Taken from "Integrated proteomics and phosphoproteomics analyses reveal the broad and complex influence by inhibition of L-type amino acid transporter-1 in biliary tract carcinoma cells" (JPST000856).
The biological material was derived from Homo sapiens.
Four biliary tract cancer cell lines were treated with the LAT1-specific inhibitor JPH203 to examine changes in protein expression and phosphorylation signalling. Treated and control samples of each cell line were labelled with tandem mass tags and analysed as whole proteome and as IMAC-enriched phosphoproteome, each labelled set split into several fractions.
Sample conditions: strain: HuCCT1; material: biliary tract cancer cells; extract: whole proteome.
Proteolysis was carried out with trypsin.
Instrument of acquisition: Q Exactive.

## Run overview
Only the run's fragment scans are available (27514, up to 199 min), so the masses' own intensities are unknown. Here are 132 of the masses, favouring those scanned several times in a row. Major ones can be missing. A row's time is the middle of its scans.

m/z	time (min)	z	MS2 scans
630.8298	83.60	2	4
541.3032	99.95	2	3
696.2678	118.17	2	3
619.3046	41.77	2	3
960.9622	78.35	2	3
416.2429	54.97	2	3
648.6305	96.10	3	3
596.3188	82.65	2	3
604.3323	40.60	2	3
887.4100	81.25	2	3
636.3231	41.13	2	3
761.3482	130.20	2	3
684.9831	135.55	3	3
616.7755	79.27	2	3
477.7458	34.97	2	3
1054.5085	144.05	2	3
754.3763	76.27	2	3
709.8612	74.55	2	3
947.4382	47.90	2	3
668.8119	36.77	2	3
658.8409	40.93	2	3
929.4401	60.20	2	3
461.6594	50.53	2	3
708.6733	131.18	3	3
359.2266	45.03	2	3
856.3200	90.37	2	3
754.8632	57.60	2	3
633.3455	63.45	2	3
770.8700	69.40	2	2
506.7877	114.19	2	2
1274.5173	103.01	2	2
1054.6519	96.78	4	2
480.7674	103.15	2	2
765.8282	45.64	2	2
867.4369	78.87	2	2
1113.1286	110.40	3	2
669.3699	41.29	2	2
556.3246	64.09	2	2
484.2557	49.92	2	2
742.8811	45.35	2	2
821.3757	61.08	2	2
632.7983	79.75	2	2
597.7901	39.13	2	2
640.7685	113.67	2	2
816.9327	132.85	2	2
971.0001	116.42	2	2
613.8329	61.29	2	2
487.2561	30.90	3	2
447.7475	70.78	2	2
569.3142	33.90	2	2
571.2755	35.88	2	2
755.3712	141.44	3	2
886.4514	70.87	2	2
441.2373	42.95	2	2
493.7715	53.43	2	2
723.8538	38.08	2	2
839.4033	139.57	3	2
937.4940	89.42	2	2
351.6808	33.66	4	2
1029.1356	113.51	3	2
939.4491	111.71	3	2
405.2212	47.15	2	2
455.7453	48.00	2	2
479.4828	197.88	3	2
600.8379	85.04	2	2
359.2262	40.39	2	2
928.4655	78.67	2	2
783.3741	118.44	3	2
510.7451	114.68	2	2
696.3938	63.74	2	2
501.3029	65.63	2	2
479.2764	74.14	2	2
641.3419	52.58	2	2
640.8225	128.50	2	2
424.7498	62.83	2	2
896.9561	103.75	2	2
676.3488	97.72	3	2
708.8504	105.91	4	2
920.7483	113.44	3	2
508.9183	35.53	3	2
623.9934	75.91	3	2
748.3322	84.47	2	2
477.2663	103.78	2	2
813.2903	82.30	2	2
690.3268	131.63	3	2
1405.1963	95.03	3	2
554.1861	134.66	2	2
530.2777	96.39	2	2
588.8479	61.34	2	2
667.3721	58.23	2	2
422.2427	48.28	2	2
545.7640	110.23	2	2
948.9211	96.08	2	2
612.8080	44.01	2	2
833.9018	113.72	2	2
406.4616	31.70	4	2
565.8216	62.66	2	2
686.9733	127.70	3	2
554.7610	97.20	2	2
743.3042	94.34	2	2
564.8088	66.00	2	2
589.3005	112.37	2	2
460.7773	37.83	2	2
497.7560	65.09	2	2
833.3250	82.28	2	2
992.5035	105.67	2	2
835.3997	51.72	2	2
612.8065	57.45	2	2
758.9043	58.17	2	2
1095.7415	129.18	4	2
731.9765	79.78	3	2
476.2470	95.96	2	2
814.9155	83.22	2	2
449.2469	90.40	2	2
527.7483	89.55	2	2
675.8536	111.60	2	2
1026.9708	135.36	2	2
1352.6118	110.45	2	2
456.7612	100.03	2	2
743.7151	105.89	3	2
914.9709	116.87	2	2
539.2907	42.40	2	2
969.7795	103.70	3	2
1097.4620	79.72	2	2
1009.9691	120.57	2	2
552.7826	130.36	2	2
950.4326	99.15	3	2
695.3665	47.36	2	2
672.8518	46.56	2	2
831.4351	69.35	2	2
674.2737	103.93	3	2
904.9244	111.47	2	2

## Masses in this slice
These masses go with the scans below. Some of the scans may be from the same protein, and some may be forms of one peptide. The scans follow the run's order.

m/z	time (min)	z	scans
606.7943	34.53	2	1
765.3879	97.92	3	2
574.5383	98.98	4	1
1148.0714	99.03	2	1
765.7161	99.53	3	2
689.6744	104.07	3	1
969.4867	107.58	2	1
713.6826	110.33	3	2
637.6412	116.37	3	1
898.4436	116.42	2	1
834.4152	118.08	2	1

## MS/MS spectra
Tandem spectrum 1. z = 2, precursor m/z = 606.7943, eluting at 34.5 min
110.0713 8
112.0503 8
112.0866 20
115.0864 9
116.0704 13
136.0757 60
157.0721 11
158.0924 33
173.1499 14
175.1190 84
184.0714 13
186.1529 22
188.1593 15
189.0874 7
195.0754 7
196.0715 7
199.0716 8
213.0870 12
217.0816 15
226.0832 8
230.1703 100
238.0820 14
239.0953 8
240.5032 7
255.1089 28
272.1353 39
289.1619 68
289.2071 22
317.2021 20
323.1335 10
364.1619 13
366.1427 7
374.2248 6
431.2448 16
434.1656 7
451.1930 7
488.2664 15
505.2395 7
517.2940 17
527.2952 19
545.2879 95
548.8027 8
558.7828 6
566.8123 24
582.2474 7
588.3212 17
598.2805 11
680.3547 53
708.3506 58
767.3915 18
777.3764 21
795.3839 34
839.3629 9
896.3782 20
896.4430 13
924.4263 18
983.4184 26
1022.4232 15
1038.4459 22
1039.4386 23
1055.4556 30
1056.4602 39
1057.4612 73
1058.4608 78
Explained peaks: 230.1703: tag ion | 545.2879: b5 | 175.1190: y1 | 289.1619: y2 | 136.0757: immonium Y | 708.3506: b6 | 680.3547: a6 | 272.1353: y2-NH3 | 795.3839: b7 | 158.0924: y1-NH3 | 289.2071: a1 | 777.3764: b7-H2O | 896.3782: y9 | 112.0866: immonium R-NH3 | 317.2021: b1 | 767.3915: a7 | 924.4263: b8 | 517.2940: a5 | 431.2448: b3 | 488.2664: b4 | 217.0816: int. SQ(deam) | 598.2805: precursor-NH3(2+) | 839.3629: y8 | 199.0716: int. SQ(deam)-H2O | 189.0874: int. SQ(deam)-CO | 505.2395: y4 | 374.2248: b2
Proposed sequence: (tmt)-SGGGGYSQ(deam)NR
Estimated confidence: secure, 99%
From: Heterogeneous nuclear ribonucleoprotein U-like protein 1 (HNRNPUL1, Q9BUJ2)

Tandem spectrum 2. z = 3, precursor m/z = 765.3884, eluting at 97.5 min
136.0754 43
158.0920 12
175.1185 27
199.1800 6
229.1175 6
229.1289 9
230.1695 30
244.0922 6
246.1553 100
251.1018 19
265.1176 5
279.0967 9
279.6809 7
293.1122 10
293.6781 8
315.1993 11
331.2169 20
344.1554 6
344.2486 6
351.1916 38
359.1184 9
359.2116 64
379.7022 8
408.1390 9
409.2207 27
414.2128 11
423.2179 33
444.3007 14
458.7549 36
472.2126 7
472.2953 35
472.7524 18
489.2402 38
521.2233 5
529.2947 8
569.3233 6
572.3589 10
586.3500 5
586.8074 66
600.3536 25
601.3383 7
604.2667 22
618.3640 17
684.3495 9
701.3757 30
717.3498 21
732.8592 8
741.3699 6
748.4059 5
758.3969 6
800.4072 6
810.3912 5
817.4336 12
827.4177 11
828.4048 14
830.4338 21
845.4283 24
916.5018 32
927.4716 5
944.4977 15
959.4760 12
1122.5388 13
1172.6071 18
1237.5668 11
Explained peaks: 246.1553: y2 | 586.8074: b9(2+) | 136.0754: immonium Y | 351.1916: b4(2+) | 489.2402: y4 | 423.2179: b6(2+) | 916.5018: a7 | 230.1695: tag ion | 701.3757: b4 | 175.1185: y1 | 845.4283: b6 | 604.2667: y5 | 830.4338: y7 | 717.3498: y6 | 251.1018: int. DY-CO | 472.7524: b7(2+) | 1172.6071: b9 | 944.4977: b7 | 828.4048: b6-NH3 | 1122.5388: y9 | 158.0920: y1-NH3 | 959.4760: y8 | 817.4336: a6 | 414.2128: b6-H2O(2+) | 1237.5668: y10 | 827.4177: b6-H2O | 293.1122: int. YE | 684.3495: b4-NH3 | 229.1289: y2-NH3 | 279.0967: int. DY | 359.1184: int. DQD | 408.1390: int. DYE | 379.7022: b5(2+) | 529.2947: b8(2+) | 732.8592: b11(2+) | 293.6781: b3(2+) | 472.2126: y4-NH3 | 244.0922: int. DQ | 741.3699: b5-NH3 | 344.1554: y3-NH3 | 229.1175: int. ID | 569.3233: b3-NH3 | 758.3969: b5 | 927.4716: b7-NH3 | 521.2233: int. IDYE | 265.1176: int. YE-CO | 586.3500: b3
Proposed sequence: (tmt)-RAEDGSVIDYELIDQDAR
Estimated confidence: secure, 99%
From: Annexin A2 (ANXA2, P07355)

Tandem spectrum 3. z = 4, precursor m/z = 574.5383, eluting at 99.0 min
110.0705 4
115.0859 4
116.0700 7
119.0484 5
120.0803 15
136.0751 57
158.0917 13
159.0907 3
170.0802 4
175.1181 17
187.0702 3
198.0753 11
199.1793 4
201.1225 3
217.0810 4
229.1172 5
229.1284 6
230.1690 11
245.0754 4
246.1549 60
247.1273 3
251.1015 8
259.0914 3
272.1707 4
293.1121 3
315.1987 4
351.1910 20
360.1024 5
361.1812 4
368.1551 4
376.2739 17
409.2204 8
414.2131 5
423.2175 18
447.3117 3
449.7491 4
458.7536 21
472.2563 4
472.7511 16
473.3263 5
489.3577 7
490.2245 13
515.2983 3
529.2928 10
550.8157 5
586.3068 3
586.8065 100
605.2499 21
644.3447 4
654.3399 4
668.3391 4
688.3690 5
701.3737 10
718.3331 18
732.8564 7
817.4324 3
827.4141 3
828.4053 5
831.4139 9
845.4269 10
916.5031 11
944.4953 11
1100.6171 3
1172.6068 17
Compared with scan 2, the neutral mass is about 0.98 Da heavier. Shared peaks include that scan's b7, b7(2+), b8(2+), b9, b9(2+), b11(2+), y1 and y2. Shifted by that mass: that scan's y4 to 490.2245, y5 to 605.2499, y6 to 718.3331, y7 to 831.4139.
Explained peaks: 586.8065: b9(2+) | 246.1549: y2 | 136.0751: immonium Y | 605.2499: y5 | 351.1910: b4(2+) | 718.3331: y6 | 423.2175: b6(2+) | 1172.6068: b9 | 175.1181: y1 | 472.7511: b7(2+) | 158.0917: y1-NH3 | 490.2245: y4 | 230.1690: tag ion | 944.4953: b7 | 916.5031: a7 | 701.3737: b4 | 845.4269: b6 | 529.2928: b8(2+) | 831.4139: y7 | 732.8564: b11(2+) | 229.1284: y2-NH3 | 828.4053: b6-NH3 | 229.1172: int. ID | 360.1024: int. DQ(deam)D | 414.2131: b6-H2O(2+) | 668.3391: b10(2+) | 361.1812: y3 | 245.0754: int. ED | 217.0810: int. ED-CO | 827.4141: b6-H2O | 187.0702: int. DA | 293.1121: int. YE | 201.1225: int. ID-CO | 817.4324: a6
Proposed sequence: (tmt)-RAEDGSVIDYELIDQ(deam)DAR
Estimated confidence: secure, 99%
From: Annexin A2 (ANXA2, P07355)

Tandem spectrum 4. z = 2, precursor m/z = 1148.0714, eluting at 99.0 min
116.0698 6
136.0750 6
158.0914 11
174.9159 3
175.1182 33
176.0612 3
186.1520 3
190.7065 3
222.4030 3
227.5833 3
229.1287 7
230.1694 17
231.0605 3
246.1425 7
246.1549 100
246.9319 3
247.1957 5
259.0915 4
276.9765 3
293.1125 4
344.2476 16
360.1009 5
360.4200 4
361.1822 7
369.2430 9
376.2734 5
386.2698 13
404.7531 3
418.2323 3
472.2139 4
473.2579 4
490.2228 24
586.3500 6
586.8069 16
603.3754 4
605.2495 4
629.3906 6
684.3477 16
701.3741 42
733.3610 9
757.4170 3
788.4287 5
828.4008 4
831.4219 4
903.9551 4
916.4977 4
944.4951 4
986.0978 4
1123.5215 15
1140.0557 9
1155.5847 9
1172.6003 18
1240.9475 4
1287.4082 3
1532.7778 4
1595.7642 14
Same neutral mass as scan 3, at another charge and at about the same time. Shared peaks include that scan's b9, b9(2+), y1, y2, y3, y4, y5 and y7.
Explained peaks: 246.1549: y2 | 701.3741: b4 | 175.1182: y1 | 490.2228: y4 | 1172.6003: b9 | 230.1694: tag ion | 684.3477: b4-NH3 | 586.8069: b9(2+) | 1123.5215: y9 | 386.2698: b1 | 158.0914: y1-NH3 | 1155.5847: b9-NH3 | 361.1822: y3 | 229.1287: y2-NH3 | 586.3500: b3 | 136.0750: immonium Y | 360.1009: int. DQ(deam)D | 605.2495: y5 | 916.4977: a7 | 293.1125: int. YE | 472.2139: y4-H2O | 831.4219: y7 | 944.4951: b7 | 828.4008: b6-NH3
Proposed sequence: (tmt)-RAEDGSVIDYELIDQ(deam)DAR
Estimated confidence: secure, 99%
From: Annexin A2 (ANXA2, P07355)

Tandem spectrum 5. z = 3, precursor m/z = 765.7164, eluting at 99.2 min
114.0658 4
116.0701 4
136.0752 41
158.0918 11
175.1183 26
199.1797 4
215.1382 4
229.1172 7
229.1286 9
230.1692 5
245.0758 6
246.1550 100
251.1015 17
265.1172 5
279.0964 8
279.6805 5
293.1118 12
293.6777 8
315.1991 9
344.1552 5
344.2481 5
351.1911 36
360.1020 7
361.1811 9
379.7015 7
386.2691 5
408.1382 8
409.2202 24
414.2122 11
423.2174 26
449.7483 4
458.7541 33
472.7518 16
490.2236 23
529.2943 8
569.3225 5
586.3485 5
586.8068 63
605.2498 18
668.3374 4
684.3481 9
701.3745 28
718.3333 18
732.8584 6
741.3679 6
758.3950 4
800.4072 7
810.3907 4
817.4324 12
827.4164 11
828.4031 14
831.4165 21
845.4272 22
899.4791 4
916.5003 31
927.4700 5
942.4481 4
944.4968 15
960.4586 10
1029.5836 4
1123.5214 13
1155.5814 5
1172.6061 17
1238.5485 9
The same neutral mass as scan 4, at another charge and at about the same time. Recurring here: that scan's b9(2+), y1, y2, y3, y4, y5, y7 and y9.
Explained peaks: 246.1550: y2 | 586.8068: b9(2+) | 136.0752: immonium Y | 351.1911: b4(2+) | 916.5003: a7 | 701.3745: b4 | 423.2174: b6(2+) | 175.1183: y1 | 490.2236: y4 | 845.4272: b6 | 831.4165: y7 | 718.3333: y6 | 605.2498: y5 | 1172.6061: b9 | 251.1015: int. DY-CO | 472.7518: b7(2+) | 944.4968: b7 | 828.4031: b6-NH3 | 1123.5214: y9 | 817.4324: a6 | 293.1118: int. YE | 158.0918: y1-NH3 | 414.2122: b6-H2O(2+) | 827.4164: b6-H2O | 960.4586: y8 | 684.3481: b4-NH3 | 229.1286: y2-NH3 | 1238.5485: y10 | 361.1811: y3 | 408.1382: int. DYE | 529.2943: b8(2+) | 293.6777: b3(2+) | 279.0964: int. DY | 360.1020: int. DQ(deam)D | 229.1172: int. ID | 379.7015: b5(2+) | 732.8584: b11(2+) | 245.0758: int. ED | 741.3679: b5-NH3 | 569.3225: b3-NH3 | 586.3485: b3 | 265.1172: int. YE-CO | 927.4700: b7-NH3 | 230.1692: tag ion | 344.1552: y3-NH3 | 1155.5814: b9-NH3 | 386.2691: b1 | 668.3374: b10(2+) | 758.3950: b5 | 942.4481: y8-H2O
Proposed sequence: (tmt)-RAEDGSVIDYELIDQ(deam)DAR
Estimated confidence: secure, 99%
From: Annexin A2 (ANXA2, P07355)

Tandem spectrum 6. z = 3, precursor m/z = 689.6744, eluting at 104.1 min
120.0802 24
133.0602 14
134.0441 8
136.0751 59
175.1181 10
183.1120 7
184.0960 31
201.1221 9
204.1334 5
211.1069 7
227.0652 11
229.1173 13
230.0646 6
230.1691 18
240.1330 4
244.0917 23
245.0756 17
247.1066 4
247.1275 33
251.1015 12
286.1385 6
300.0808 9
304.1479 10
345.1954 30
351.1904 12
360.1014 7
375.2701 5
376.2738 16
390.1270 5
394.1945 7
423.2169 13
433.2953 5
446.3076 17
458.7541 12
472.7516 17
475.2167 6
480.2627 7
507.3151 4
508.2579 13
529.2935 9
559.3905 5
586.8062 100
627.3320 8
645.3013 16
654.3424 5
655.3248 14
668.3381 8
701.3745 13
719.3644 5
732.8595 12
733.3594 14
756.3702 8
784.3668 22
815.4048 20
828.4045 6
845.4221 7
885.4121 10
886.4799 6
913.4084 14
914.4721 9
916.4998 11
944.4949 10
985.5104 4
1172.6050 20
Against scan 2, the neutral mass is about 227.14 Da lighter. Recurring here: that scan's b6, b6(2+), b7, b7(2+), b8(2+), b9, b9(2+) and b11(2+).
Explained peaks: 586.8062: b9(2+) | 136.0751: immonium Y | 244.0917: y2-H2O | 1172.6050: b9 | 230.1691: tag ion | 472.7516: b7(2+) | 245.0756: y2-NH3 | 733.3594: b11(2+) M+1 | 701.3745: b4 | 423.2169: b6(2+) | 351.1904: b4(2+) | 732.8595: b11(2+) | 916.4998: a7 | 944.4949: b7 | 529.2935: b8(2+) | 668.3381: b10(2+) | 134.0441: y1 | 845.4221: b6 | 360.1014: y3-NH3 | 828.4045: b6-NH3
Proposed sequence: (tmt)-RAEDGSVIDYELIDQD
Estimated confidence: secure, 99%
From: Annexin A2 (ANXA2, P07355) (or a close relative)

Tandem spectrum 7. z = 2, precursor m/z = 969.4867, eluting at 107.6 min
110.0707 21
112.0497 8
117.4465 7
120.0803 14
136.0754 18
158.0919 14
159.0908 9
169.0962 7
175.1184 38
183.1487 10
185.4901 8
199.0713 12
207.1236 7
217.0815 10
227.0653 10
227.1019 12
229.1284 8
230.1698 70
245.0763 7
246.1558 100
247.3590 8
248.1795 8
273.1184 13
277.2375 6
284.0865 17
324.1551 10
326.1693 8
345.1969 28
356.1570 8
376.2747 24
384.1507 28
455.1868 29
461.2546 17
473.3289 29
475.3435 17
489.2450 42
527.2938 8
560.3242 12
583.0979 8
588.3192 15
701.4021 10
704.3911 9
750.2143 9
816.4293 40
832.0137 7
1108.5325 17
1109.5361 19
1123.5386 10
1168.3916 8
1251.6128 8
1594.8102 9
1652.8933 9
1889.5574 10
Against scan 2, the neutral mass is about 356.18 Da lighter. Recurring here: scan 2's y1 and y2. Moved by the same mass: that scan's b4 to 345.1969 (b1 here), b6 to 489.2450 (b3 here), b7 to 588.3192 (b4 here), b9 to 816.4293 (b6 here).
Explained peaks: 246.1558: y2 | 230.1698: tag ion | 489.2450: b3 | 816.4293: b6 | 175.1184: y1 | 345.1969: b1 | 1109.5361: b8 M+1 | 136.0754: immonium Y | 1108.5325: b8 | 461.2546: a3 | 588.3192: b4 | 158.0919: y1-NH3 | 560.3242: a4 | 701.4021: b5 | 229.1284: y2-NH3
Proposed sequence: (tmt)-DGSVIDYELIDQDAR
Estimated confidence: secure, 99%
From: Annexin A2 (ANXA2, P07355)

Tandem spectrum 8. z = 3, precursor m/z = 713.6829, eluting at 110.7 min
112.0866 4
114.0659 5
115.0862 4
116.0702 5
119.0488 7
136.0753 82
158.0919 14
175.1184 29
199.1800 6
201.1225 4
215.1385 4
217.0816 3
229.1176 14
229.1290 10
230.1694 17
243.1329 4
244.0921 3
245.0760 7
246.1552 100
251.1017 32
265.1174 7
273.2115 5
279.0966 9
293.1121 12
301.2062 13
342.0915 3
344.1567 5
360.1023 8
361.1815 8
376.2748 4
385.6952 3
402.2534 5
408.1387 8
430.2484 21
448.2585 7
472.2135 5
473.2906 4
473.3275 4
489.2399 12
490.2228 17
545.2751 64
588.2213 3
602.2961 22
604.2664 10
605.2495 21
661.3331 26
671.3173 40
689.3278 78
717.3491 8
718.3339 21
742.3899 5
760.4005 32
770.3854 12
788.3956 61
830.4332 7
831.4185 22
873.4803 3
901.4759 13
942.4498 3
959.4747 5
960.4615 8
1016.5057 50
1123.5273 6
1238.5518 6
Relative to scan 3, this peptide measures about 156.10 Da lighter. Shared peaks include scan 3's y1, y2, y3, y4, y5, y6 and y7. Moved by the same mass: scan 3's b4 to 545.2751 (b3 here), b6 to 689.3278 (b5 here), b7 to 788.3956 (b6 here), b9 to 1016.5057 (b8 here).
Explained peaks: 246.1552: y2 | 136.0753: immonium Y | 689.3278: b5 | 545.2751: b3 | 788.3956: b6 | 1016.5057: b8 | 671.3173: b5-H2O | 251.1017: int. DY-CO | 760.4005: a6 | 175.1184: y1 | 661.3331: a5 | 602.2961: b4 | 831.4185: y7 | 605.2495: y5 | 718.3339: y6 | 430.2484: b2 | 230.1694: tag ion | 490.2228: y4 | 158.0919: y1-NH3 | 229.1176: int. ID | 301.2062: b1 | 901.4759: b7 | 293.1121: int. YE | 770.3854: b6-H2O | 229.1290: y2-NH3 | 279.0966: int. DY | 960.4615: y8 | 361.1815: y3 | 408.1387: int. DYE | 360.1023: int. DQ(deam)D | 265.1174: int. YE-CO | 245.0760: int. ED | 1123.5273: y9 | 1238.5518: y10 | 402.2534: a2 | 472.2135: y4-H2O | 344.1567: y3-NH3 | 273.2115: a1 | 215.1385: int. EL-CO | 201.1225: int. ID-CO | 112.0866: immonium R-NH3 | 243.1329: int. EL | 942.4498: y8-H2O | 873.4803: a7 | 588.2213: y5-NH3 | 217.0816: int. ED-CO
Proposed sequence: (tmt)-AEDGSVIDYELIDQ(deam)DAR
Estimated confidence: secure, 98%
From: Annexin A2 (ANXA2, P07355)

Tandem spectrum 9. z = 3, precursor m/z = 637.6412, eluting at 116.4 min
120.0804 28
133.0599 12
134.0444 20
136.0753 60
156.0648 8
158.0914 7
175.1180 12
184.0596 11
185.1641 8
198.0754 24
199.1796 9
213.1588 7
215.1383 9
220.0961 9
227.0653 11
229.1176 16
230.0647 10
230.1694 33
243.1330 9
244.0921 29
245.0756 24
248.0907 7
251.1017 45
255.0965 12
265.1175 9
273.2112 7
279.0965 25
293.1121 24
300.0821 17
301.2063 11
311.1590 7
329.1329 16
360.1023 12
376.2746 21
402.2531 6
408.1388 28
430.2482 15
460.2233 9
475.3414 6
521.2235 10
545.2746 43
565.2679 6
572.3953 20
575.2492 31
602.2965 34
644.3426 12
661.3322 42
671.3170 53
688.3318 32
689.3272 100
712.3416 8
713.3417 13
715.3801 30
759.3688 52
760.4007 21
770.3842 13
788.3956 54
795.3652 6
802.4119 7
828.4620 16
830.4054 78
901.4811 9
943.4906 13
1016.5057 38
Against scan 6, this peptide measures about 156.10 Da lighter. Recurring here: that scan's y1. Shifted by that mass: scan 6's b4 to 545.2746 (b3 here), b6 to 689.3272 (b5 here), b7 to 788.3956 (b6 here), b9 to 1016.5057 (b8 here).
Explained peaks: 689.3272: b5 | 136.0753: immonium Y | 788.3956: b6 | 671.3170: b5-H2O | 545.2746: b3 | 661.3322: a5 | 1016.5057: b8 | 602.2965: b4 | 230.1694: tag ion | 244.0921: y2-H2O | 408.1388: int. DYE | 245.0756: y2-NH3 | 760.4007: a6 | 134.0444: y1 | 430.2482: b2 | 770.3842: b6-H2O | 360.1023: y3-NH3 | 301.2063: b1 | 521.2235: int. IDYE | 901.4811: b7 | 273.2112: a1 | 402.2531: a2
Proposed sequence: (tmt)-AEDGSVIDYELIDQD
Estimated confidence: secure, 99%
From: Annexin A2 (ANXA2, P07355) (or a close relative)

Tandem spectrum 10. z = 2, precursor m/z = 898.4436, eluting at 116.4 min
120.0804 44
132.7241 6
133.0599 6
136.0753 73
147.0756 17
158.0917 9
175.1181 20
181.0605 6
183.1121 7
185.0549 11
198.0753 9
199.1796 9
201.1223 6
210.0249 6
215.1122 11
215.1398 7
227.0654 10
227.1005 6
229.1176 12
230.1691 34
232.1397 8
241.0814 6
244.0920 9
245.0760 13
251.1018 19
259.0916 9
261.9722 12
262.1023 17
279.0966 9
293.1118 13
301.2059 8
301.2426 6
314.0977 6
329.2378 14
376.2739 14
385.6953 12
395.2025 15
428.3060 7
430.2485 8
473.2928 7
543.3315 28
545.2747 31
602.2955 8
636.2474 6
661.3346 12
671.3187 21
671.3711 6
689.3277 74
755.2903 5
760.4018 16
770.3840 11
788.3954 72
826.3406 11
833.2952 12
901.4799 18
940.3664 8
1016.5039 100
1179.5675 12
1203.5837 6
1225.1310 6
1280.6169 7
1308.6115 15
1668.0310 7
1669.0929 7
Relative to scan 9, the neutral mass is about 115.03 Da lighter. Shared peaks include that scan's b1, b2, b3, b4, b5, b6, b7 and b8.
Explained peaks: 1016.5039: b8 | 689.3277: b5 | 136.0753: immonium Y | 788.3954: b6 | 230.1691: tag ion | 545.2747: b3 | 671.3187: b5-H2O | 251.1018: int. DY-CO | 901.4799: b7 | 262.1023: y2 | 147.0756: y1 | 760.4018: a6 | 1308.6115: b10 | 293.1118: int. YE | 245.0760: y2-NH3 | 661.3346: a5 | 229.1176: int. ID | 1179.5675: b9 | 770.3840: b6-H2O | 279.0966: int. DY | 244.0920: y2-H2O | 602.2955: b4 | 301.2059: b1 | 430.2485: b2 | 1280.6169: a10 | 201.1223: int. ID-CO
Proposed sequence: (tmt)-AEDGSVIDYELIDQ
Estimated confidence: secure, 99%
From: Annexin A2 (ANXA2, P07355) (or a close relative)

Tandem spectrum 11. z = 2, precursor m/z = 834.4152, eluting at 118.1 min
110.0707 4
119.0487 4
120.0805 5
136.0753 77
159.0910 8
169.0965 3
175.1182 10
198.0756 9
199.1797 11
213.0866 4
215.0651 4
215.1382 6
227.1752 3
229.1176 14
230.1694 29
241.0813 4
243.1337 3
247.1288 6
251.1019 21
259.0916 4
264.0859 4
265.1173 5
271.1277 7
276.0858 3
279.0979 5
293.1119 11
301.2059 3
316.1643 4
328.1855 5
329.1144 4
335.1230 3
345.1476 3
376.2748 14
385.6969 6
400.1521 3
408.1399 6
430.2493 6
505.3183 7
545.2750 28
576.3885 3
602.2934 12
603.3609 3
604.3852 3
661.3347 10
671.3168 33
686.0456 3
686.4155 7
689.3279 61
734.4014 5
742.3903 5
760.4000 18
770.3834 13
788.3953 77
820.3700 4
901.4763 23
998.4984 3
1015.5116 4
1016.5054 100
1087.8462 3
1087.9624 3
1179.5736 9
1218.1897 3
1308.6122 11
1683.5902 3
Relative to scan 10, this peptide measures about 128.06 Da lighter. Shared peaks include that scan's b3, b4, b5, b6, b7, b8, b9 and b10.
Explained peaks: 1016.5054: b8 | 136.0753: immonium Y | 788.3953: b6 | 689.3279: b5 | 671.3168: b5-H2O | 230.1694: tag ion | 545.2750: b3 | 901.4763: b7 | 251.1019: int. DY-CO | 760.4000: a6 | 229.1176: y2-H2O | 770.3834: b6-H2O | 602.2934: b4 | 293.1119: int. YE | 199.1797: int. LI-CO | 1308.6122: b10 | 661.3347: a5 | 1179.5736: b9 | 215.1382: int. EL-CO | 430.2493: b2 | 408.1399: int. DYE | 247.1288: y2 | 328.1855: int. VID | 279.0979: int. DY | 265.1173: int. YE-CO | 227.1752: int. LI | 998.4984: b8-H2O | 243.1337: int. EL | 301.2059: b1
Proposed sequence: (tmt)-AEDGSVIDYELID
Estimated confidence: secure, 99%
From: Annexin A2 (ANXA2, P07355) (or a close relative)

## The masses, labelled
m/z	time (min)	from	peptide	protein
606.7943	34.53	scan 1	(tmt)-SGGGGYSQ(deam)NR	HNRNPUL1
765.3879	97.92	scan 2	(tmt)-RAEDGSVIDYELIDQDAR	ANXA2
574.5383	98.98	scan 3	(tmt)-RAEDGSVIDYELIDQ(deam)DAR	ANXA2
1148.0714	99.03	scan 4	(tmt)-RAEDGSVIDYELIDQ(deam)DAR	ANXA2
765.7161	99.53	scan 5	(tmt)-RAEDGSVIDYELIDQ(deam)DAR	ANXA2
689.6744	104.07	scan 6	(tmt)-RAEDGSVIDYELIDQD	ANXA2 (or a close relative)
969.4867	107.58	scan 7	(tmt)-DGSVIDYELIDQDAR	ANXA2
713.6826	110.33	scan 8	(tmt)-AEDGSVIDYELIDQ(deam)DAR	ANXA2
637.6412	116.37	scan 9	(tmt)-AEDGSVIDYELIDQD	ANXA2 (or a close relative)
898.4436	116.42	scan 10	(tmt)-AEDGSVIDYELIDQ	ANXA2 (or a close relative)
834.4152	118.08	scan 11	(tmt)-AEDGSVIDYELID	ANXA2 (or a close relative)

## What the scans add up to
- Scans 2, 3, 4, 5, 6, 7, 8, 9, 10 and 11: 7 peptides of Annexin A2 (ANXA2, P07355). These scans cover residues 179-196 of its 339 residues. 4 of the peptides could also come from a close relative.